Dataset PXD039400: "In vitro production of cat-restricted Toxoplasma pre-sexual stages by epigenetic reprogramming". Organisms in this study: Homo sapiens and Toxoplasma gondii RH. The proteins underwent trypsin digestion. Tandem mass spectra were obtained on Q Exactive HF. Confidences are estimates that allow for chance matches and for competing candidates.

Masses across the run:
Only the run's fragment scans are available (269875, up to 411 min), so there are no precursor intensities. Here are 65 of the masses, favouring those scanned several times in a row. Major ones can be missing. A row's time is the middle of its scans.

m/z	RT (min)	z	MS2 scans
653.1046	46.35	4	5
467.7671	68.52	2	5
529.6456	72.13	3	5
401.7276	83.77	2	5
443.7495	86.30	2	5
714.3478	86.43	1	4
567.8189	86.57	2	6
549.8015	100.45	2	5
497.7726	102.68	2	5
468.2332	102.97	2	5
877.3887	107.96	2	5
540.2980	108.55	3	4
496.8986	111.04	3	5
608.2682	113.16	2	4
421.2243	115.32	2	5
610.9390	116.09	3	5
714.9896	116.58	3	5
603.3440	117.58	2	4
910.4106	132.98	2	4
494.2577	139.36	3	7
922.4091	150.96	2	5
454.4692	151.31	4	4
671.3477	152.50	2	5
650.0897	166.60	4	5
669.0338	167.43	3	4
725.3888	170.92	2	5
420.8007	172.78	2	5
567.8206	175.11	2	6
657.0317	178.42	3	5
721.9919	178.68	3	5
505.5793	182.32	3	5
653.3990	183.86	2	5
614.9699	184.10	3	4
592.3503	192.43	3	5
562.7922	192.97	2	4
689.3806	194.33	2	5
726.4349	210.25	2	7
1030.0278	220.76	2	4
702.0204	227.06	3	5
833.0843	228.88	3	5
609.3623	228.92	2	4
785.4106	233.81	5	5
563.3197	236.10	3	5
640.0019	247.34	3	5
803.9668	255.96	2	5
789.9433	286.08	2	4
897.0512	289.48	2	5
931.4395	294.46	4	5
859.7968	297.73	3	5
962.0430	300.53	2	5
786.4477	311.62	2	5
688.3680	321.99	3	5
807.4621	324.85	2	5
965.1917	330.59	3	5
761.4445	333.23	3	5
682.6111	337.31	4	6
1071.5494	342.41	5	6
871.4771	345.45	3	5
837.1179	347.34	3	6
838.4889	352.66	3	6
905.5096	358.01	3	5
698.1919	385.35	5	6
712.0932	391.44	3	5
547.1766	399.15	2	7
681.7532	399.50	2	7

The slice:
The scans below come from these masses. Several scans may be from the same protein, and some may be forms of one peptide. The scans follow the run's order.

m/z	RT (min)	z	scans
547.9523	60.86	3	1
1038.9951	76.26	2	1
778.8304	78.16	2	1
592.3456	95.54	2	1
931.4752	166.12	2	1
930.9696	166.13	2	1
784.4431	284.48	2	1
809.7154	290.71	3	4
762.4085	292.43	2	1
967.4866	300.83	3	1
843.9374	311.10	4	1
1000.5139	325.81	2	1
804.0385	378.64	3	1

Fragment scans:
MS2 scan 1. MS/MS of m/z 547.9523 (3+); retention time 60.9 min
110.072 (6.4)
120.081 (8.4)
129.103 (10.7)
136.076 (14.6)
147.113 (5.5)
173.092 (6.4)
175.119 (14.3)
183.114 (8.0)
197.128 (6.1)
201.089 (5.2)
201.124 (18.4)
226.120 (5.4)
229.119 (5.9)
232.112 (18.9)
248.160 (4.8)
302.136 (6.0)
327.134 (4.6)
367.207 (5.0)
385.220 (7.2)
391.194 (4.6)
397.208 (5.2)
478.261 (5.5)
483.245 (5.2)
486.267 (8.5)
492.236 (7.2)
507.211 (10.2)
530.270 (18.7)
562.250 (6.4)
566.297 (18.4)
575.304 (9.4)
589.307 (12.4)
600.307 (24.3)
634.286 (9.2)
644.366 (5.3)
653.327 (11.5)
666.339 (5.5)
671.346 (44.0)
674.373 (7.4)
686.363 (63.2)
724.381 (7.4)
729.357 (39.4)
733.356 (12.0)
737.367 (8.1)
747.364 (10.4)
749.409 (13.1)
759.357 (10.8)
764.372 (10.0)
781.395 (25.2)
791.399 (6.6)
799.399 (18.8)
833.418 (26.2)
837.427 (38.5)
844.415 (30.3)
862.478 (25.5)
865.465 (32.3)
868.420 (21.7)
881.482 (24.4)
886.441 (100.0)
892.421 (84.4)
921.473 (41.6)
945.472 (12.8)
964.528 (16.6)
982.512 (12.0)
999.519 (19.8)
Peptide: EVLTAELSQANTHTK (confidence 99%)
Fragment matches:
110.072 (6.4) [H immonium]
120.081 (8.4) [unassigned]
129.103 (10.7) [y1-H2O]
136.076 (14.6) [unassigned]
147.113 (5.5) [y1]
173.092 (6.4) [unassigned]
175.119 (14.3) [unassigned]
183.114 (8.0) [unassigned]
197.128 (6.1) [unassigned]
201.089 (5.2) [unassigned]
201.124 (18.4) [a2]
226.120 (5.4) [unassigned]
229.119 (5.9) [b2]
232.112 (18.9) [unassigned]
248.160 (4.8) [y2]
302.136 (6.0) [int. TAE]
327.134 (4.6) [unassigned]
367.207 (5.0) [y3-H2O]
385.220 (7.2) [y3]
391.194 (4.6) [y7-H2O 2+]
397.208 (5.2) [unassigned]
478.261 (5.5) [unassigned]
483.245 (5.2) [unassigned]
486.267 (8.5) [y4]
492.236 (7.2) [unassigned]
507.211 (10.2) [unassigned]
530.270 (18.7) [unassigned]
562.250 (6.4) [unassigned]
566.297 (18.4) [unassigned]
575.304 (9.4) [unassigned]
589.307 (12.4) [unassigned]
600.307 (24.3) [y5]
634.286 (9.2) [unassigned]
644.366 (5.3) [unassigned]
653.327 (11.5) [y6-H2O]
666.339 (5.5) [unassigned]
671.346 (44.0) [y6]
674.373 (7.4) [unassigned]
686.363 (63.2) [unassigned]
724.381 (7.4) [unassigned]
729.357 (39.4) [unassigned]
733.356 (12.0) [unassigned]
737.367 (8.1) [unassigned]
747.364 (10.4) [unassigned]
749.409 (13.1) [unassigned]
759.357 (10.8) [unassigned]
764.372 (10.0) [unassigned]
781.395 (25.2) [y7-H2O]
791.399 (6.6) [unassigned]
799.399 (18.8) [y7]
833.418 (26.2) [unassigned]
837.427 (38.5) [unassigned]
844.415 (30.3) [unassigned]
862.478 (25.5) [unassigned]
865.465 (32.3) [unassigned]
868.420 (21.7) [y8-H2O]
881.482 (24.4) [unassigned]
886.441 (100.0) [y8]
892.421 (84.4) [unassigned]
921.473 (41.6) [unassigned]
945.472 (12.8) [unassigned]
964.528 (16.6) [unassigned]
982.512 (12.0) [unassigned]
999.519 (19.8) [y9]

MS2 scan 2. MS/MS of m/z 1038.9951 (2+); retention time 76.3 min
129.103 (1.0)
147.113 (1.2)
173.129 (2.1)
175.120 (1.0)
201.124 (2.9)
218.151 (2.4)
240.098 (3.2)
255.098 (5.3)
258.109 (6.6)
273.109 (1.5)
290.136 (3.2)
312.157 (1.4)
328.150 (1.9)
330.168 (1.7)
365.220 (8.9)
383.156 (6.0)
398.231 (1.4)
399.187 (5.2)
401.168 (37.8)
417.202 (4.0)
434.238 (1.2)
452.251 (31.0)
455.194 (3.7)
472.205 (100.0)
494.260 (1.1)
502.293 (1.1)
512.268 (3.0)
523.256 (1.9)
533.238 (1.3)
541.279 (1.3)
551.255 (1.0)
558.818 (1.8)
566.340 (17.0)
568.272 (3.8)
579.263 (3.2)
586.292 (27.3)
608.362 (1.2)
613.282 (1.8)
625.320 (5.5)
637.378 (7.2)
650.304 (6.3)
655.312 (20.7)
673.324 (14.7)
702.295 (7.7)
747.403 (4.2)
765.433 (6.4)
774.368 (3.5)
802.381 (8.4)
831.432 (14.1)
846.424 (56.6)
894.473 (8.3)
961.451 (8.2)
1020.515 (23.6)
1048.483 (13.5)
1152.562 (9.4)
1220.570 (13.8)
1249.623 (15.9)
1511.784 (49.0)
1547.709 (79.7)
Peptide: SLESLPETTASDPVASEESK (confidence 99%)
Fragment matches:
129.103 (1.0) [y1-H2O]
147.113 (1.2) [y1]
173.129 (2.1) [a2]
175.120 (1.0) [unassigned]
201.124 (2.9) [b2]
218.151 (2.4) [unassigned]
240.098 (3.2) [unassigned]
255.098 (5.3) [unassigned]
258.109 (6.6) [unassigned]
273.109 (1.5) [unassigned]
290.136 (3.2) [unassigned]
312.157 (1.4) [b3-H2O]
328.150 (1.9) [int. PET]
330.168 (1.7) [b3]
365.220 (8.9) [unassigned]
383.156 (6.0) [unassigned]
398.231 (1.4) [unassigned]
399.187 (5.2) [b4-H2O]
401.168 (37.8) [unassigned]
417.202 (4.0) [b4]
434.238 (1.2) [unassigned]
452.251 (31.0) [unassigned]
455.194 (3.7) [unassigned]
472.205 (100.0) [unassigned]
494.260 (1.1) [unassigned]
502.293 (1.1) [unassigned]
512.268 (3.0) [b5-H2O]
523.256 (1.9) [unassigned]
533.238 (1.3) [unassigned]
541.279 (1.3) [unassigned]
551.255 (1.0) [y11-H2O 2+]
558.818 (1.8) [unassigned]
566.340 (17.0) [unassigned]
568.272 (3.8) [unassigned]
579.263 (3.2) [y5]
586.292 (27.3) [unassigned]
608.362 (1.2) [unassigned]
613.282 (1.8) [int. PVASEE]
625.320 (5.5) [unassigned]
637.378 (7.2) [unassigned]
650.304 (6.3) [y6]
655.312 (20.7) [unassigned]
673.324 (14.7) [unassigned]
702.295 (7.7) [unassigned]
747.403 (4.2) [unassigned]
765.433 (6.4) [unassigned]
774.368 (3.5) [y15 2+]
802.381 (8.4) [unassigned]
831.432 (14.1) [unassigned]
846.424 (56.6) [y8]
894.473 (8.3) [unassigned]
961.451 (8.2) [y9]
1020.515 (23.6) [unassigned]
1048.483 (13.5) [y10]
1152.562 (9.4) [unassigned]
1220.570 (13.8) [y12]
1249.623 (15.9) [unassigned]
1511.784 (49.0) [unassigned]
1547.709 (79.7) [y15]

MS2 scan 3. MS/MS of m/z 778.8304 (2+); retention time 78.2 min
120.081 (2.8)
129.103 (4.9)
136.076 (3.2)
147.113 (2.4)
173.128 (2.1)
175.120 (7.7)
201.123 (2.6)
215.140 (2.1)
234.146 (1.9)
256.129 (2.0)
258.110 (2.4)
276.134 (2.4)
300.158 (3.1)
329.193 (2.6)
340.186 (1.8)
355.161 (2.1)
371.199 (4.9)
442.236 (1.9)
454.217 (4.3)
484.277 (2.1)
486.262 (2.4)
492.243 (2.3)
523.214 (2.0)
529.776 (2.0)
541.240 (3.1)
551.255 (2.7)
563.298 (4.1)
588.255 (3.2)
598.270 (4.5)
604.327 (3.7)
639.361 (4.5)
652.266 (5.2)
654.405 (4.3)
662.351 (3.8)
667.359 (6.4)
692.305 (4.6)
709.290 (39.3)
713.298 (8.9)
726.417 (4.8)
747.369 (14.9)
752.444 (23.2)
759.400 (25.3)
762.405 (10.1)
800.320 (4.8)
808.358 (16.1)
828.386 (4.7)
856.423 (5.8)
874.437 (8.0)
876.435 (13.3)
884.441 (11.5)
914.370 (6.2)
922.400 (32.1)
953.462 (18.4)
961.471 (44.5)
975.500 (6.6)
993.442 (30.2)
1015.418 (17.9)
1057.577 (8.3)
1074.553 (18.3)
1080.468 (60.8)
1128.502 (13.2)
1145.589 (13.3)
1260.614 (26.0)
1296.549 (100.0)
Peptide: VC[+57.0215]SESANVGC[+57.0215]WMR selected as M+1 (confidence 99%)
Fragment matches:
120.081 (2.8) [unassigned]
129.103 (4.9) [unassigned]
136.076 (3.2) [unassigned]
147.113 (2.4) [unassigned]
173.128 (2.1) [unassigned]
175.120 (7.7) [y1]
201.123 (2.6) [unassigned]
215.140 (2.1) [unassigned]
234.146 (1.9) [unassigned]
256.129 (2.0) [unassigned]
258.110 (2.4) [unassigned]
276.134 (2.4) [unassigned]
300.158 (3.1) [unassigned]
329.193 (2.6) [unassigned]
340.186 (1.8) [unassigned]
355.161 (2.1) [unassigned]
371.199 (4.9) [unassigned]
442.236 (1.9) [unassigned]
454.217 (4.3) [unassigned]
484.277 (2.1) [unassigned]
486.262 (2.4) [unassigned]
492.243 (2.3) [y3]
523.214 (2.0) [unassigned]
529.776 (2.0) [unassigned]
541.240 (3.1) [unassigned]
551.255 (2.7) [unassigned]
563.298 (4.1) [unassigned]
588.255 (3.2) [unassigned]
598.270 (4.5) [unassigned]
604.327 (3.7) [unassigned]
639.361 (4.5) [unassigned]
652.266 (5.2) [y4]
654.405 (4.3) [unassigned]
662.351 (3.8) [unassigned]
667.359 (6.4) [unassigned]
692.305 (4.6) [unassigned]
709.290 (39.3) [y5]
713.298 (8.9) [unassigned]
726.417 (4.8) [unassigned]
747.369 (14.9) [unassigned]
752.444 (23.2) [unassigned]
759.400 (25.3) [unassigned]
762.405 (10.1) [unassigned]
800.320 (4.8) [unassigned]
808.358 (16.1) [y6]
828.386 (4.7) [unassigned]
856.423 (5.8) [unassigned]
874.437 (8.0) [unassigned]
876.435 (13.3) [unassigned]
884.441 (11.5) [unassigned]
914.370 (6.2) [unassigned]
922.400 (32.1) [y7]
953.462 (18.4) [unassigned]
961.471 (44.5) [unassigned]
975.500 (6.6) [unassigned]
993.442 (30.2) [y8]
1015.418 (17.9) [unassigned]
1057.577 (8.3) [unassigned]
1074.553 (18.3) [unassigned]
1080.468 (60.8) [y9]
1128.502 (13.2) [unassigned]
1145.589 (13.3) [unassigned]
1260.614 (26.0) [unassigned]
1296.549 (100.0) [y11]

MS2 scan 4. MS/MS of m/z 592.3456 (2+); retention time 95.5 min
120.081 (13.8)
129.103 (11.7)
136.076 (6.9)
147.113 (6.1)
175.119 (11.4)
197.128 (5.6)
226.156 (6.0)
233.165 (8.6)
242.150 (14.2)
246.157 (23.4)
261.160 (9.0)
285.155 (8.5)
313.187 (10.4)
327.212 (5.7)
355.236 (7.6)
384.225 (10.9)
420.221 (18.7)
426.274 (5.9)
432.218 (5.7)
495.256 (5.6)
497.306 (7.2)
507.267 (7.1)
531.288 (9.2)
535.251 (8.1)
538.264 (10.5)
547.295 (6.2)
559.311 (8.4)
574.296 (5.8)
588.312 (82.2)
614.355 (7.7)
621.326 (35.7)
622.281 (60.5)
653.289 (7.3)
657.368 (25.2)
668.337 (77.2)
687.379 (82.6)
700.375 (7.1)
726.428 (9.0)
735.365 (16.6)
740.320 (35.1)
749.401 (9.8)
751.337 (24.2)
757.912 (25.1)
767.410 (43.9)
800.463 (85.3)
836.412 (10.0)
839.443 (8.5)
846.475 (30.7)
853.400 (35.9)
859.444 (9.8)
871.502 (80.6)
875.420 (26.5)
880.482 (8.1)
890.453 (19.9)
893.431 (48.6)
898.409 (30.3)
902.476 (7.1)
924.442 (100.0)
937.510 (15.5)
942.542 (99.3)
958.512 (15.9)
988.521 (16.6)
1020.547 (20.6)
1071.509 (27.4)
Peptide: AAVAALVGVADAR (confidence 99%)
Fragment matches:
120.081 (13.8) [unassigned]
129.103 (11.7) [unassigned]
136.076 (6.9) [unassigned]
147.113 (6.1) [unassigned]
175.119 (11.4) [y1]
197.128 (5.6) [unassigned]
226.156 (6.0) [unassigned]
233.165 (8.6) [unassigned]
242.150 (14.2) [b3]
246.157 (23.4) [y2]
261.160 (9.0) [unassigned]
285.155 (8.5) [unassigned]
313.187 (10.4) [b4]
327.212 (5.7) [unassigned]
355.236 (7.6) [int. VAAL]
384.225 (10.9) [b5]
420.221 (18.7) [unassigned]
426.274 (5.9) [unassigned]
432.218 (5.7) [y4]
495.256 (5.6) [unassigned]
497.306 (7.2) [b6]
507.267 (7.1) [unassigned]
531.288 (9.2) [y5]
535.251 (8.1) [unassigned]
538.264 (10.5) [unassigned]
547.295 (6.2) [unassigned]
559.311 (8.4) [unassigned]
574.296 (5.8) [unassigned]
588.312 (82.2) [y6]
614.355 (7.7) [unassigned]
621.326 (35.7) [unassigned]
622.281 (60.5) [unassigned]
653.289 (7.3) [unassigned]
657.368 (25.2) [unassigned]
668.337 (77.2) [unassigned]
687.379 (82.6) [y7]
700.375 (7.1) [unassigned]
726.428 (9.0) [unassigned]
735.365 (16.6) [unassigned]
740.320 (35.1) [unassigned]
749.401 (9.8) [unassigned]
751.337 (24.2) [unassigned]
757.912 (25.1) [unassigned]
767.410 (43.9) [unassigned]
800.463 (85.3) [y8]
836.412 (10.0) [unassigned]
839.443 (8.5) [unassigned]
846.475 (30.7) [unassigned]
853.400 (35.9) [unassigned]
859.444 (9.8) [unassigned]
871.502 (80.6) [y9]
875.420 (26.5) [unassigned]
880.482 (8.1) [unassigned]
890.453 (19.9) [unassigned]
893.431 (48.6) [unassigned]
898.409 (30.3) [unassigned]
902.476 (7.1) [unassigned]
924.442 (100.0) [unassigned]
937.510 (15.5) [unassigned]
942.542 (99.3) [y10]
958.512 (15.9) [unassigned]
988.521 (16.6) [unassigned]
1020.547 (20.6) [unassigned]
1071.509 (27.4) [unassigned]
Looks chimeric with: LRPGEDVLGTLSDSGTR, 3+, precursor 591.64. Ions: y4 420.221, y5 535.251, y6 622.281, b6 668.337, y7 735.365, b7 767.410, y8 836.412, y9 893.431, b9 937.510

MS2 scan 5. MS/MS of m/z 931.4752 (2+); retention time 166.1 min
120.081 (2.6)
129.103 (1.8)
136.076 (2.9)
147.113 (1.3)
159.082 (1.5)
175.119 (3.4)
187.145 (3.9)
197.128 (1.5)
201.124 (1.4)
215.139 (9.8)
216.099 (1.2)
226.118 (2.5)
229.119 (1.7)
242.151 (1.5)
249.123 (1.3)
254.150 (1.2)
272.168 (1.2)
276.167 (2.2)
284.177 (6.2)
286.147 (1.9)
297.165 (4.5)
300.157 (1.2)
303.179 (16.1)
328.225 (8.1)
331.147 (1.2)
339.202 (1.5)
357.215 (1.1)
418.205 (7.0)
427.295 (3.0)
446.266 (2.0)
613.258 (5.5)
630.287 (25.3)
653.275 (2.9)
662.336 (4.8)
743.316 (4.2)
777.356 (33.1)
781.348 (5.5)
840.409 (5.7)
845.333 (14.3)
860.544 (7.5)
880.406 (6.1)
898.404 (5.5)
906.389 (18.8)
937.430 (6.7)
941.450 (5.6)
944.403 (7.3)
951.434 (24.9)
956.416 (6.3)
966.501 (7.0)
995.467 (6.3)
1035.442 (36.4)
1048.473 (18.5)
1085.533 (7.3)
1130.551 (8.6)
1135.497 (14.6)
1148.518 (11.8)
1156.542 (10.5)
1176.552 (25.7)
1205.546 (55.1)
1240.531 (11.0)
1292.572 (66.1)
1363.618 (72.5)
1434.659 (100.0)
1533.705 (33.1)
Peptide: TLLVAASGLEEFPDDQR selected as M+1 (confidence 99%)
Fragment matches:
120.081 (2.6) [F immonium]
129.103 (1.8) [unassigned]
136.076 (2.9) [unassigned]
147.113 (1.3) [unassigned]
159.082 (1.5) [unassigned]
175.119 (3.4) [y1]
187.145 (3.9) [a2]
197.128 (1.5) [b2-H2O]
201.124 (1.4) [unassigned]
215.139 (9.8) [b2]
216.099 (1.2) [int. ASG]
226.118 (2.5) [unassigned]
229.119 (1.7) [unassigned]
242.151 (1.5) [int. VAA]
249.123 (1.3) [unassigned]
254.150 (1.2) [unassigned]
272.168 (1.2) [unassigned]
276.167 (2.2) [unassigned]
284.177 (6.2) [unassigned]
286.147 (1.9) [unassigned]
297.165 (4.5) [unassigned]
300.157 (1.2) [int. GLE]
303.179 (16.1) [y2]
328.225 (8.1) [b3]
331.147 (1.2) [unassigned]
339.202 (1.5) [unassigned]
357.215 (1.1) [unassigned]
418.205 (7.0) [y3]
427.295 (3.0) [b4]
446.266 (2.0) [unassigned]
613.258 (5.5) [y5-NH3]
630.287 (25.3) [y5]
653.275 (2.9) [unassigned]
662.336 (4.8) [unassigned]
743.316 (4.2) [unassigned]
777.356 (33.1) [y6]
781.348 (5.5) [unassigned]
840.409 (5.7) [unassigned]
845.333 (14.3) [unassigned]
860.544 (7.5) [unassigned]
880.406 (6.1) [unassigned]
898.404 (5.5) [unassigned]
906.389 (18.8) [y7]
937.430 (6.7) [unassigned]
941.450 (5.6) [unassigned]
944.403 (7.3) [unassigned]
951.434 (24.9) [unassigned]
956.416 (6.3) [unassigned]
966.501 (7.0) [unassigned]
995.467 (6.3) [unassigned]
1035.442 (36.4) [y8]
1048.473 (18.5) [unassigned]
1085.533 (7.3) [unassigned]
1130.551 (8.6) [unassigned]
1135.497 (14.6) [unassigned]
1148.518 (11.8) [y9]
1156.542 (10.5) [unassigned]
1176.552 (25.7) [unassigned]
1205.546 (55.1) [y10]
1240.531 (11.0) [unassigned]
1292.572 (66.1) [y11]
1363.618 (72.5) [y12]
1434.659 (100.0) [y13]
1533.705 (33.1) [unassigned]

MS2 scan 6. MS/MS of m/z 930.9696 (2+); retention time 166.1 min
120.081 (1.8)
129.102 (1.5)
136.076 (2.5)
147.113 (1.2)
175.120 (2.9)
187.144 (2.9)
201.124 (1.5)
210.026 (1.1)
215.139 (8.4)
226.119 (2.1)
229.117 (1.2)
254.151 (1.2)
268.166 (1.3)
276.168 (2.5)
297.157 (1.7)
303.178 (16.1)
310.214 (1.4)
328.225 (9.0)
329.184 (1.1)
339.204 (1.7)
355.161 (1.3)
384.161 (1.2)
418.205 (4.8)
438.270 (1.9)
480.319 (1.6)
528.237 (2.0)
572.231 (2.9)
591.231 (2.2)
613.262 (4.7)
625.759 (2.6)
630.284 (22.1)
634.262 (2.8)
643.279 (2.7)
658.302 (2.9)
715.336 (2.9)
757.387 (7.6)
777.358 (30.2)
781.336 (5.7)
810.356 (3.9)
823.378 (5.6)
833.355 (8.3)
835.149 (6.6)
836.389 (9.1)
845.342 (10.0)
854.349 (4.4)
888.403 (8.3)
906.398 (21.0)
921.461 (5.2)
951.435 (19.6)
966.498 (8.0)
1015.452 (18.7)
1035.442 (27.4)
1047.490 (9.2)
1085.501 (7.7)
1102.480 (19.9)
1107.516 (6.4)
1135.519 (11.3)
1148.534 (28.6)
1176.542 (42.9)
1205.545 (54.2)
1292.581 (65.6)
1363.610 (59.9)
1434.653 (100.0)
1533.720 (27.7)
Peptide: TLLVAASGLEEFPDDQR (confidence 99%)
Fragment matches:
120.081 (1.8) [F immonium]
129.102 (1.5) [unassigned]
136.076 (2.5) [unassigned]
147.113 (1.2) [unassigned]
175.120 (2.9) [y1]
187.144 (2.9) [a2]
201.124 (1.5) [unassigned]
210.026 (1.1) [unassigned]
215.139 (8.4) [b2]
226.119 (2.1) [unassigned]
229.117 (1.2) [unassigned]
254.151 (1.2) [unassigned]
268.166 (1.3) [unassigned]
276.168 (2.5) [unassigned]
297.157 (1.7) [unassigned]
303.178 (16.1) [y2]
310.214 (1.4) [b3-H2O]
328.225 (9.0) [b3]
329.184 (1.1) [int. VAAS]
339.204 (1.7) [unassigned]
355.161 (1.3) [unassigned]
384.161 (1.2) [unassigned]
418.205 (4.8) [y3]
438.270 (1.9) [unassigned]
480.319 (1.6) [b5-H2O]
528.237 (2.0) [unassigned]
572.231 (2.9) [unassigned]
591.231 (2.2) [unassigned]
613.262 (4.7) [y5-NH3]
625.759 (2.6) [unassigned]
630.284 (22.1) [y5]
634.262 (2.8) [unassigned]
643.279 (2.7) [unassigned]
658.302 (2.9) [unassigned]
715.336 (2.9) [unassigned]
757.387 (7.6) [unassigned]
777.358 (30.2) [y6]
781.336 (5.7) [unassigned]
810.356 (3.9) [unassigned]
823.378 (5.6) [unassigned]
833.355 (8.3) [unassigned]
835.149 (6.6) [unassigned]
836.389 (9.1) [unassigned]
845.342 (10.0) [unassigned]
854.349 (4.4) [unassigned]
888.403 (8.3) [unassigned]
906.398 (21.0) [y7]
921.461 (5.2) [unassigned]
951.435 (19.6) [unassigned]
966.498 (8.0) [unassigned]
1015.452 (18.7) [unassigned]
1035.442 (27.4) [y8]
1047.490 (9.2) [unassigned]
1085.501 (7.7) [unassigned]
1102.480 (19.9) [unassigned]
1107.516 (6.4) [unassigned]
1135.519 (11.3) [unassigned]
1148.534 (28.6) [y9]
1176.542 (42.9) [unassigned]
1205.545 (54.2) [y10]
1292.581 (65.6) [y11]
1363.610 (59.9) [y12]
1434.653 (100.0) [y13]
1533.720 (27.7) [y14]

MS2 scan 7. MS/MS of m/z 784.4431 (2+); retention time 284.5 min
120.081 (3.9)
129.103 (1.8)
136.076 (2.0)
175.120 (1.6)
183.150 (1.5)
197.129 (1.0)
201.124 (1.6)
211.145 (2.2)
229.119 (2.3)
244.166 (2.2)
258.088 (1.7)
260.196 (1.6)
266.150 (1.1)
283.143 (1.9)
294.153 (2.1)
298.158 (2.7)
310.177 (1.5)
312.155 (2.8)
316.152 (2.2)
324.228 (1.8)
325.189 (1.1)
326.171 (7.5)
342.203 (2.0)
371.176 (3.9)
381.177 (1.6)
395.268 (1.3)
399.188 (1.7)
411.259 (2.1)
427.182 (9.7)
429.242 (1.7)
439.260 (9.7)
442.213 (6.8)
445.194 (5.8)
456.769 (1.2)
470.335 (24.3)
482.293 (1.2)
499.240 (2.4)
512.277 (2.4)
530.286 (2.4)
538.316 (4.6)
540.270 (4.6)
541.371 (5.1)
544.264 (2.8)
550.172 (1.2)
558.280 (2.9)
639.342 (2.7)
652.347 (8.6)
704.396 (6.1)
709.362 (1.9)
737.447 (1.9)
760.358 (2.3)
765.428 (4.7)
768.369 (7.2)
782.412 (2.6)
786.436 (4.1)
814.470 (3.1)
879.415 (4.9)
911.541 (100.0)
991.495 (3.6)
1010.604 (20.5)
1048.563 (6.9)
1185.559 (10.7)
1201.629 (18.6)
Peptide: ESLDLVPC[+57.0215]LAPLLK (confidence 99%)
Fragment matches:
120.081 (3.9) [unassigned]
129.103 (1.8) [y1-H2O]
136.076 (2.0) [unassigned]
175.120 (1.6) [unassigned]
183.150 (1.5) [int. PL-CO]
197.129 (1.0) [int. VP]
201.124 (1.6) [int. SL]
211.145 (2.2) [int. PL]
229.119 (2.3) [int. LD]
244.166 (2.2) [unassigned]
258.088 (1.7) [unassigned]
260.196 (1.6) [y2]
266.150 (1.1) [unassigned]
283.143 (1.9) [unassigned]
294.153 (2.1) [unassigned]
298.158 (2.7) [unassigned]
310.177 (1.5) [unassigned]
312.155 (2.8) [b3-H2O]
316.152 (2.2) [int. SLD]
324.228 (1.8) [int. PLL]
325.189 (1.1) [unassigned]
326.171 (7.5) [unassigned]
342.203 (2.0) [int. LDL]
371.176 (3.9) [int. PC[+57.0215]L]
381.177 (1.6) [unassigned]
395.268 (1.3) [int. LAPL]
399.188 (1.7) [unassigned]
411.259 (2.1) [unassigned]
427.182 (9.7) [b4-H2O]
429.242 (1.7) [unassigned]
439.260 (9.7) [unassigned]
442.213 (6.8) [int. PC[+57.0215]LA]
445.194 (5.8) [b4]
456.769 (1.2) [unassigned]
470.335 (24.3) [y4]
482.293 (1.2) [unassigned]
499.240 (2.4) [unassigned]
512.277 (2.4) [unassigned]
530.286 (2.4) [a5]
538.316 (4.6) [unassigned]
540.270 (4.6) [b5-H2O]
541.371 (5.1) [y5]
544.264 (2.8) [unassigned]
550.172 (1.2) [unassigned]
558.280 (2.9) [b5]
639.342 (2.7) [b6-H2O]
652.347 (8.6) [int. PC[+57.0215]LAPL]
704.396 (6.1) [unassigned]
709.362 (1.9) [unassigned]
737.447 (1.9) [unassigned]
760.358 (2.3) [unassigned]
765.428 (4.7) [unassigned]
768.369 (7.2) [unassigned]
782.412 (2.6) [unassigned]
786.436 (4.1) [unassigned]
814.470 (3.1) [unassigned]
879.415 (4.9) [unassigned]
911.541 (100.0) [y8]
991.495 (3.6) [unassigned]
1010.604 (20.5) [y9]
1048.563 (6.9) [unassigned]
1185.559 (10.7) [unassigned]
1201.629 (18.6) [unassigned]

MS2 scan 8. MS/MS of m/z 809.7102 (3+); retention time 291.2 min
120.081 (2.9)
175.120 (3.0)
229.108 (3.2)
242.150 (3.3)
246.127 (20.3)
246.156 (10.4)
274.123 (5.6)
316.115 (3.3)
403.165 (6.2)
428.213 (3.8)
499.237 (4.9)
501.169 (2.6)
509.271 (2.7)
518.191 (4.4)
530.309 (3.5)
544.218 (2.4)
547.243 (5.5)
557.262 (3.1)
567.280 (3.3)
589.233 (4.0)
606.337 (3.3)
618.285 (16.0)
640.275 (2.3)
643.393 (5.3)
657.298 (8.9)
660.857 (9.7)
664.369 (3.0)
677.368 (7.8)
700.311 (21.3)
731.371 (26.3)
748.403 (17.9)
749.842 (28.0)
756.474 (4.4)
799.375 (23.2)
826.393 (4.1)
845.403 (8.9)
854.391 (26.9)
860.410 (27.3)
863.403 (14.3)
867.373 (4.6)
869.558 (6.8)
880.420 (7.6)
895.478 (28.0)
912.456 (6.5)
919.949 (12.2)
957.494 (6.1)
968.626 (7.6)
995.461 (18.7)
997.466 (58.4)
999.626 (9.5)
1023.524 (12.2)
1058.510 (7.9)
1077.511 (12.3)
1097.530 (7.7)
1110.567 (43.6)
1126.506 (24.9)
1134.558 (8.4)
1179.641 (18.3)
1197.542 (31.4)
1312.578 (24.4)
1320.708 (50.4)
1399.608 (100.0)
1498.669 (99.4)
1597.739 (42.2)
Peptide: C[+57.0215]LEDALQVVSDAEHELAGEDAR (confidence 99%)
Fragment matches:
120.081 (2.9) [unassigned]
175.120 (3.0) [y1]
229.108 (3.2) [unassigned]
242.150 (3.3) [int. LQ]
246.127 (20.3) [a2]
246.156 (10.4) [y2]
274.123 (5.6) [b2]
316.115 (3.3) [int. EDA]
403.165 (6.2) [b3]
428.213 (3.8) [int. DALQ]
499.237 (4.9) [y9 2+]
501.169 (2.6) [unassigned]
509.271 (2.7) [unassigned]
518.191 (4.4) [b4]
530.309 (3.5) [unassigned]
544.218 (2.4) [unassigned]
547.243 (5.5) [y5]
557.262 (3.1) [unassigned]
567.280 (3.3) [unassigned]
589.233 (4.0) [b5]
606.337 (3.3) [unassigned]
618.285 (16.0) [y6]
640.275 (2.3) [unassigned]
643.393 (5.3) [unassigned]
657.298 (8.9) [unassigned]
660.857 (9.7) [unassigned]
664.369 (3.0) [unassigned]
677.368 (7.8) [unassigned]
700.311 (21.3) [y13 2+]
731.371 (26.3) [y7]
748.403 (17.9) [unassigned]
749.842 (28.0) [y14 2+]
756.474 (4.4) [unassigned]
799.375 (23.2) [y15 2+]
826.393 (4.1) [unassigned]
845.403 (8.9) [unassigned]
854.391 (26.9) [y16-H2O 2+]
860.410 (27.3) [y8]
863.403 (14.3) [y16 2+]
867.373 (4.6) [unassigned]
869.558 (6.8) [unassigned]
880.420 (7.6) [unassigned]
895.478 (28.0) [unassigned]
912.456 (6.5) [unassigned]
919.949 (12.2) [y17 2+]
957.494 (6.1) [unassigned]
968.626 (7.6) [unassigned]
995.461 (18.7) [unassigned]
997.466 (58.4) [y9]
999.626 (9.5) [unassigned]
1023.524 (12.2) [unassigned]
1058.510 (7.9) [unassigned]
1077.511 (12.3) [y20 2+]
1097.530 (7.7) [b10-H2O]
1110.567 (43.6) [unassigned]
1126.506 (24.9) [y10]
1134.558 (8.4) [unassigned]
1179.641 (18.3) [unassigned]
1197.542 (31.4) [y11]
1312.578 (24.4) [y12]
1320.708 (50.4) [unassigned]
1399.608 (100.0) [y13]
1498.669 (99.4) [y14]
1597.739 (42.2) [y15]

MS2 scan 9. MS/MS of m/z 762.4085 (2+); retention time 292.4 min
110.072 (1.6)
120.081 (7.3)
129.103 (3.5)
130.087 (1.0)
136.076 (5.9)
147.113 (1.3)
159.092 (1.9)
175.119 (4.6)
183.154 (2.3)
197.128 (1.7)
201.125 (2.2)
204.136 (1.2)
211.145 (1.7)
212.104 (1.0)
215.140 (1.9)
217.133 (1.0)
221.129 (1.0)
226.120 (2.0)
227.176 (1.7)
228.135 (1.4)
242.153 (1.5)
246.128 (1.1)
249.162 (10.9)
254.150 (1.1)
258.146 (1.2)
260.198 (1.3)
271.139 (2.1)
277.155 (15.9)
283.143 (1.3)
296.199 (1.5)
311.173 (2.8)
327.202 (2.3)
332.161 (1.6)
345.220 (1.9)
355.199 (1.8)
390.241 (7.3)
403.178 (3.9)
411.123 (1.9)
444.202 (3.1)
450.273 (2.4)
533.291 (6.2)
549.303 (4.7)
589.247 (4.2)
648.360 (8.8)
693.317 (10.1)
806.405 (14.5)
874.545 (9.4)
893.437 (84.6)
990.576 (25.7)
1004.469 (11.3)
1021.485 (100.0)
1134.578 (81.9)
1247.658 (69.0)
Peptide: YLLLQSLC[+57.0215]NIMR (confidence 99%)
Fragment matches:
110.072 (1.6) [unassigned]
120.081 (7.3) [unassigned]
129.103 (3.5) [unassigned]
130.087 (1.0) [unassigned]
136.076 (5.9) [Y immonium]
147.113 (1.3) [unassigned]
159.092 (1.9) [unassigned]
175.119 (4.6) [y1]
183.154 (2.3) [unassigned]
197.128 (1.7) [unassigned]
201.125 (2.2) [int. SL]
204.136 (1.2) [unassigned]
211.145 (1.7) [unassigned]
212.104 (1.0) [unassigned]
215.140 (1.9) [unassigned]
217.133 (1.0) [unassigned]
221.129 (1.0) [unassigned]
226.120 (2.0) [unassigned]
227.176 (1.7) [int. LL]
228.135 (1.4) [int. NI]
242.153 (1.5) [int. LQ]
246.128 (1.1) [unassigned]
249.162 (10.9) [a2]
254.150 (1.1) [unassigned]
258.146 (1.2) [unassigned]
260.198 (1.3) [unassigned]
271.139 (2.1) [unassigned]
277.155 (15.9) [b2]
283.143 (1.3) [unassigned]
296.199 (1.5) [unassigned]
311.173 (2.8) [unassigned]
327.202 (2.3) [unassigned]
332.161 (1.6) [unassigned]
345.220 (1.9) [unassigned]
355.199 (1.8) [unassigned]
390.241 (7.3) [b3]
403.178 (3.9) [unassigned]
411.123 (1.9) [unassigned]
444.202 (3.1) [unassigned]
450.273 (2.4) [unassigned]
533.291 (6.2) [y4]
549.303 (4.7) [unassigned]
589.247 (4.2) [unassigned]
648.360 (8.8) [unassigned]
693.317 (10.1) [y5]
806.405 (14.5) [y6]
874.545 (9.4) [unassigned]
893.437 (84.6) [y7]
990.576 (25.7) [unassigned]
1004.469 (11.3) [y8-NH3]
1021.485 (100.0) [y8]
1134.578 (81.9) [y9]
1247.658 (69.0) [y10]

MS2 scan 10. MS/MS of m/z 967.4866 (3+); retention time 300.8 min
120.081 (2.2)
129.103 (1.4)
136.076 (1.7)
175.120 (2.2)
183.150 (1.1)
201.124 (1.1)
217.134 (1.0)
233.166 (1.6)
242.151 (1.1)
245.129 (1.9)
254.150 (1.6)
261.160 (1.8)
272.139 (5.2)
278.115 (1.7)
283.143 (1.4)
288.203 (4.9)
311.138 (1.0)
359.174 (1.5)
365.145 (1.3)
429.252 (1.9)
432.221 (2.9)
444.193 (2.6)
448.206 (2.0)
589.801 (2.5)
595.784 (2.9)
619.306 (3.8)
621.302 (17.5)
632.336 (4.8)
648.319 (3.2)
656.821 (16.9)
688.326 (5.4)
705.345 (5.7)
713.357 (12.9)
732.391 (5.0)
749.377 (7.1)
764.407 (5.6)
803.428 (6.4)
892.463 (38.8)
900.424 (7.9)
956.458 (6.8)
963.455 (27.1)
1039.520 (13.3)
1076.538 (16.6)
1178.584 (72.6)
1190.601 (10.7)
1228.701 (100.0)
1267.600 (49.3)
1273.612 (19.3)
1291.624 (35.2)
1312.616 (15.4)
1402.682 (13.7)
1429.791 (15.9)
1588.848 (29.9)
Peptide: DRHELLQYEGALALTNLC[+57.0215]ALSEEVR (confidence 90%)
Fragment matches:
120.081 (2.2) [unassigned]
129.103 (1.4) [unassigned]
136.076 (1.7) [Y immonium]
175.120 (2.2) [y1]
183.150 (1.1) [unassigned]
201.124 (1.1) [int. LS]
217.134 (1.0) [unassigned]
233.166 (1.6) [unassigned]
242.151 (1.1) [int. LQ]
245.129 (1.9) [unassigned]
254.150 (1.6) [unassigned]
261.160 (1.8) [unassigned]
272.139 (5.2) [b2]
278.115 (1.7) [unassigned]
283.143 (1.4) [unassigned]
288.203 (4.9) [unassigned]
311.138 (1.0) [unassigned]
359.174 (1.5) [unassigned]
365.145 (1.3) [unassigned]
429.252 (1.9) [unassigned]
432.221 (2.9) [unassigned]
444.193 (2.6) [unassigned]
448.206 (2.0) [unassigned]
589.801 (2.5) [unassigned]
595.784 (2.9) [y10 2+]
619.306 (3.8) [y5]
621.302 (17.5) [b10 2+]
632.336 (4.8) [unassigned]
648.319 (3.2) [unassigned]
656.821 (16.9) [b11 2+]
688.326 (5.4) [unassigned]
705.345 (5.7) [unassigned]
713.357 (12.9) [b12 2+]
732.391 (5.0) [y6]
749.377 (7.1) [unassigned]
764.407 (5.6) [b6]
803.428 (6.4) [y7]
892.463 (38.8) [b7]
900.424 (7.9) [unassigned]
956.458 (6.8) [unassigned]
963.455 (27.1) [y8]
1039.520 (13.3) [unassigned]
1076.538 (16.6) [y9]
1178.584 (72.6) [unassigned]
1190.601 (10.7) [y10]
1228.701 (100.0) [unassigned]
1267.600 (49.3) [unassigned]
1273.612 (19.3) [y11-H2O]
1291.624 (35.2) [y11]
1312.616 (15.4) [b11]
1402.682 (13.7) [unassigned]
1429.791 (15.9) [unassigned]
1588.848 (29.9) [y14]

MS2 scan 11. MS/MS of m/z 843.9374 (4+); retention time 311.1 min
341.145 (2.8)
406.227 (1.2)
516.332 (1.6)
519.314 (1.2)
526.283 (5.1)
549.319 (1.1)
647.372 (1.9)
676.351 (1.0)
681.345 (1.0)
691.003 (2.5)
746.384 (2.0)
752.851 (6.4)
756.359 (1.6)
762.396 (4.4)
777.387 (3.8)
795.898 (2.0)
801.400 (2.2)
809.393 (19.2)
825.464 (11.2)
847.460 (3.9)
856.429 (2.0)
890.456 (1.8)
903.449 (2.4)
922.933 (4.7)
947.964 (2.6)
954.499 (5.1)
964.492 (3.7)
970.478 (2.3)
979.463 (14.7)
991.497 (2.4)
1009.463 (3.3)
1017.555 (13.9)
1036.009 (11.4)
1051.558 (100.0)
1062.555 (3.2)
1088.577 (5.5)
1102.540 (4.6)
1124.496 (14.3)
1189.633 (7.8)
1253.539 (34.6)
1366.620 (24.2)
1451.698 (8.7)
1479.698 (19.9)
Peptide: VM[+15.9949]KEEETRVEEQLPENLLTAGLNDVLTASK (confidence 90%)
Fragment matches:
341.145 (2.8) [int. PEN]
406.227 (1.2) [y4]
516.332 (1.6) [unassigned]
519.314 (1.2) [y5]
526.283 (5.1) [unassigned]
549.319 (1.1) [unassigned]
647.372 (1.9) [unassigned]
676.351 (1.0) [unassigned]
681.345 (1.0) [unassigned]
691.003 (2.5) [b17 3+]
746.384 (2.0) [unassigned]
752.851 (6.4) [b12 2+]
756.359 (1.6) [unassigned]
762.396 (4.4) [b19 3+]
777.387 (3.8) [unassigned]
795.898 (2.0) [unassigned]
801.400 (2.2) [unassigned]
809.393 (19.2) [b13 2+]
825.464 (11.2) [unassigned]
847.460 (3.9) [y8]
856.429 (2.0) [unassigned]
890.456 (1.8) [unassigned]
903.449 (2.4) [unassigned]
922.933 (4.7) [unassigned]
947.964 (2.6) [unassigned]
954.499 (5.1) [unassigned]
964.492 (3.7) [unassigned]
970.478 (2.3) [unassigned]
979.463 (14.7) [b16 2+]
991.497 (2.4) [unassigned]
1009.463 (3.3) [unassigned]
1017.555 (13.9) [y10]
1036.009 (11.4) [b17 2+]
1051.558 (100.0) [unassigned]
1062.555 (3.2) [unassigned]
1088.577 (5.5) [y11]
1102.540 (4.6) [unassigned]
1124.496 (14.3) [unassigned]
1189.633 (7.8) [y12]
1253.539 (34.6) [unassigned]
1366.620 (24.2) [unassigned]
1451.698 (8.7) [unassigned]
1479.698 (19.9) [unassigned]

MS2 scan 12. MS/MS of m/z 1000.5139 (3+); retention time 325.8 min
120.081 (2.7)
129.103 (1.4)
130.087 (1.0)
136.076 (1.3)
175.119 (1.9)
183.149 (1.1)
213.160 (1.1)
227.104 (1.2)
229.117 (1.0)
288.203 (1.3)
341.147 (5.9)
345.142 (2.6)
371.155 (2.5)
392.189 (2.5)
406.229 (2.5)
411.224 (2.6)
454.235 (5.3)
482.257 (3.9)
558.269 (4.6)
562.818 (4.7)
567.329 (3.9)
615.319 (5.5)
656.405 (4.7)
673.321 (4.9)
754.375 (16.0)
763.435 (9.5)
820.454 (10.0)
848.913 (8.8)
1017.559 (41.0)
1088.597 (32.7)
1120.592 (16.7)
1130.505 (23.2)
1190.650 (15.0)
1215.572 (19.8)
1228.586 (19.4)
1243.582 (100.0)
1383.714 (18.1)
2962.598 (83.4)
Peptide: EEETRVEEQLPENLLTAGLNDVLTASK selected as M+1 (confidence 60%)
Fragment matches:
120.081 (2.7) [unassigned]
129.103 (1.4) [y1-H2O]
130.087 (1.0) [y1-NH3]
136.076 (1.3) [unassigned]
175.119 (1.9) [unassigned]
183.149 (1.1) [unassigned]
213.160 (1.1) [int. VL]
227.104 (1.2) [int. PE]
229.117 (1.0) [int. VE]
288.203 (1.3) [unassigned]
341.147 (5.9) [int. PEN]
345.142 (2.6) [unassigned]
371.155 (2.5) [unassigned]
392.189 (2.5) [unassigned]
406.229 (2.5) [y4]
411.224 (2.6) [unassigned]
454.235 (5.3) [unassigned]
482.257 (3.9) [unassigned]
558.269 (4.6) [unassigned]
562.818 (4.7) [unassigned]
567.329 (3.9) [unassigned]
615.319 (5.5) [unassigned]
656.405 (4.7) [unassigned]
673.321 (4.9) [unassigned]
754.375 (16.0) [unassigned]
763.435 (9.5) [unassigned]
820.454 (10.0) [unassigned]
848.913 (8.8) [b14 2+]
1017.559 (41.0) [y10]
1088.597 (32.7) [y11]
1120.592 (16.7) [unassigned]
1130.505 (23.2) [b9]
1190.650 (15.0) [unassigned]
1215.572 (19.8) [unassigned]
1228.586 (19.4) [unassigned]
1243.582 (100.0) [b10]
1383.714 (18.1) [unassigned]
2962.598 (83.4) [unassigned]

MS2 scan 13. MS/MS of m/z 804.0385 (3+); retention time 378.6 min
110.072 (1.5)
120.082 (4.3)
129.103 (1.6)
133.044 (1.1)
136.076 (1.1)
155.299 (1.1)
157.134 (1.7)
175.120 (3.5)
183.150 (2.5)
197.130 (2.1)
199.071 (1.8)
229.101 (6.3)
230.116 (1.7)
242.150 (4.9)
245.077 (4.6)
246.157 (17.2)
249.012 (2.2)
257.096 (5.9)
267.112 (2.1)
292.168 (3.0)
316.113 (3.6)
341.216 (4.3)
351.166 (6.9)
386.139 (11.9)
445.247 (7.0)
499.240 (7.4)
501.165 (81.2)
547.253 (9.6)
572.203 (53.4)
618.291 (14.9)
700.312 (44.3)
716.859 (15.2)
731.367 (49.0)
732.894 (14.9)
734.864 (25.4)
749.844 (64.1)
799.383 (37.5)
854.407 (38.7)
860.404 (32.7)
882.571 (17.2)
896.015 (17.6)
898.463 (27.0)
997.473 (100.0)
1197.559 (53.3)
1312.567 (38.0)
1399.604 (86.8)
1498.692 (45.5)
Against scan 8, the neutral mass is about 17.02 Da lighter. Shared peaks include that scan's y9 2+, y11, y12, y13, y13 2+, y14, y14 2+ and y15 2+. Shifted by that mass: that scan's b4 to 501.165.
Peptide: C[+39.9949]LEDALQVVSDAEHELAGEDAR (confidence 75%)
Fragment matches:
110.072 (1.5) [H immonium]
120.082 (4.3) [unassigned]
129.103 (1.6) [unassigned]
133.044 (1.1) [unassigned]
136.076 (1.1) [unassigned]
155.299 (1.1) [unassigned]
157.134 (1.7) [unassigned]
175.120 (3.5) [y1]
183.150 (2.5) [unassigned]
197.130 (2.1) [unassigned]
199.071 (1.8) [unassigned]
229.101 (6.3) [a2]
230.116 (1.7) [unassigned]
242.150 (4.9) [int. LQ]
245.077 (4.6) [int. ED]
246.157 (17.2) [y2]
249.012 (2.2) [unassigned]
257.096 (5.9) [b2]
267.112 (2.1) [int. EH]
292.168 (3.0) [unassigned]
316.113 (3.6) [int. EDA]
341.216 (4.3) [unassigned]
351.166 (6.9) [unassigned]
386.139 (11.9) [b3]
445.247 (7.0) [unassigned]
499.240 (7.4) [y9 2+]
501.165 (81.2) [b4]
547.253 (9.6) [y5]
572.203 (53.4) [b5]
618.291 (14.9) [y6]
700.312 (44.3) [y13 2+]
716.859 (15.2) [unassigned]
731.367 (49.0) [y7]
732.894 (14.9) [unassigned]
734.864 (25.4) [unassigned]
749.844 (64.1) [y14 2+]
799.383 (37.5) [y15 2+]
854.407 (38.7) [y16-H2O 2+]
860.404 (32.7) [y8]
882.571 (17.2) [unassigned]
896.015 (17.6) [unassigned]
898.463 (27.0) [unassigned]
997.473 (100.0) [y9]
1197.559 (53.3) [y11]
1312.567 (38.0) [y12]
1399.604 (86.8) [y13]
1498.692 (45.5) [y14]

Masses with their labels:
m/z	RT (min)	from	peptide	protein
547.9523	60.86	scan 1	EVLTAELSQANTHTK	Tetratricopeptide repeat-containing protein (A0A7J6JVB6)
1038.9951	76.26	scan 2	SLESLPETTASDPVASEESK	Tetratricopeptide repeat-containing protein (A0A7J6JVB6)
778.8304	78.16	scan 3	VC[+57.0215]SESANVGC[+57.0215]WMR selected as M+1	Tetratricopeptide repeat-containing protein (A0A7J6JVB6)
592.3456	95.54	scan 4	AAVAALVGVADAR	Tetratricopeptide repeat-containing protein (A0A7J6JVB6)
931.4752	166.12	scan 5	TLLVAASGLEEFPDDQR selected as M+1	Tetratricopeptide repeat-containing protein (A0A7J6JVB6)
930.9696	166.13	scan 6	TLLVAASGLEEFPDDQR	Tetratricopeptide repeat-containing protein (A0A7J6JVB6)
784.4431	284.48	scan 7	ESLDLVPC[+57.0215]LAPLLK	Tetratricopeptide repeat-containing protein (A0A7J6JVB6)
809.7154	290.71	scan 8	C[+57.0215]LEDALQVVSDAEHELAGEDAR	Tetratricopeptide repeat-containing protein (A0A7J6JVB6)
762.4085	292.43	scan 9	YLLLQSLC[+57.0215]NIMR	Tetratricopeptide repeat-containing protein (A0A7J6JVB6)
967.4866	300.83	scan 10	DRHELLQYEGALALTNLC[+57.0215]ALSEEVR	Tetratricopeptide repeat-containing protein (A0A7J6JVB6)
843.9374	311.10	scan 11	VM[+15.9949]KEEETRVEEQLPENLLTAGLNDVLTASK	Tetratricopeptide repeat-containing protein (A0A7J6JVB6)
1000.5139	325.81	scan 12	EEETRVEEQLPENLLTAGLNDVLTASK selected as M+1 (uncertain)	Tetratricopeptide repeat-containing protein (A0A7J6JVB6), if the peptide is right
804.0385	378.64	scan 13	C[+39.9949]LEDALQVVSDAEHELAGEDAR (uncertain)	Tetratricopeptide repeat-containing protein (A0A7J6JVB6), if the peptide is right

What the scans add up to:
- Scans 1, 2, 3, 4, 5, 6, 7, 8, 9, 10 and 11: 10 peptides of Tetratricopeptide repeat-containing protein (TGRH88_063230, A0A7J6JVB6, Toxoplasma gondii). These scans cover residues 168-197, 248-267, 420-432, 451-472, 633-645, 768-779, 895-911, 933-971 and 1140-1154 of its 1161 residues. Scans 12 and 13 may belong here too.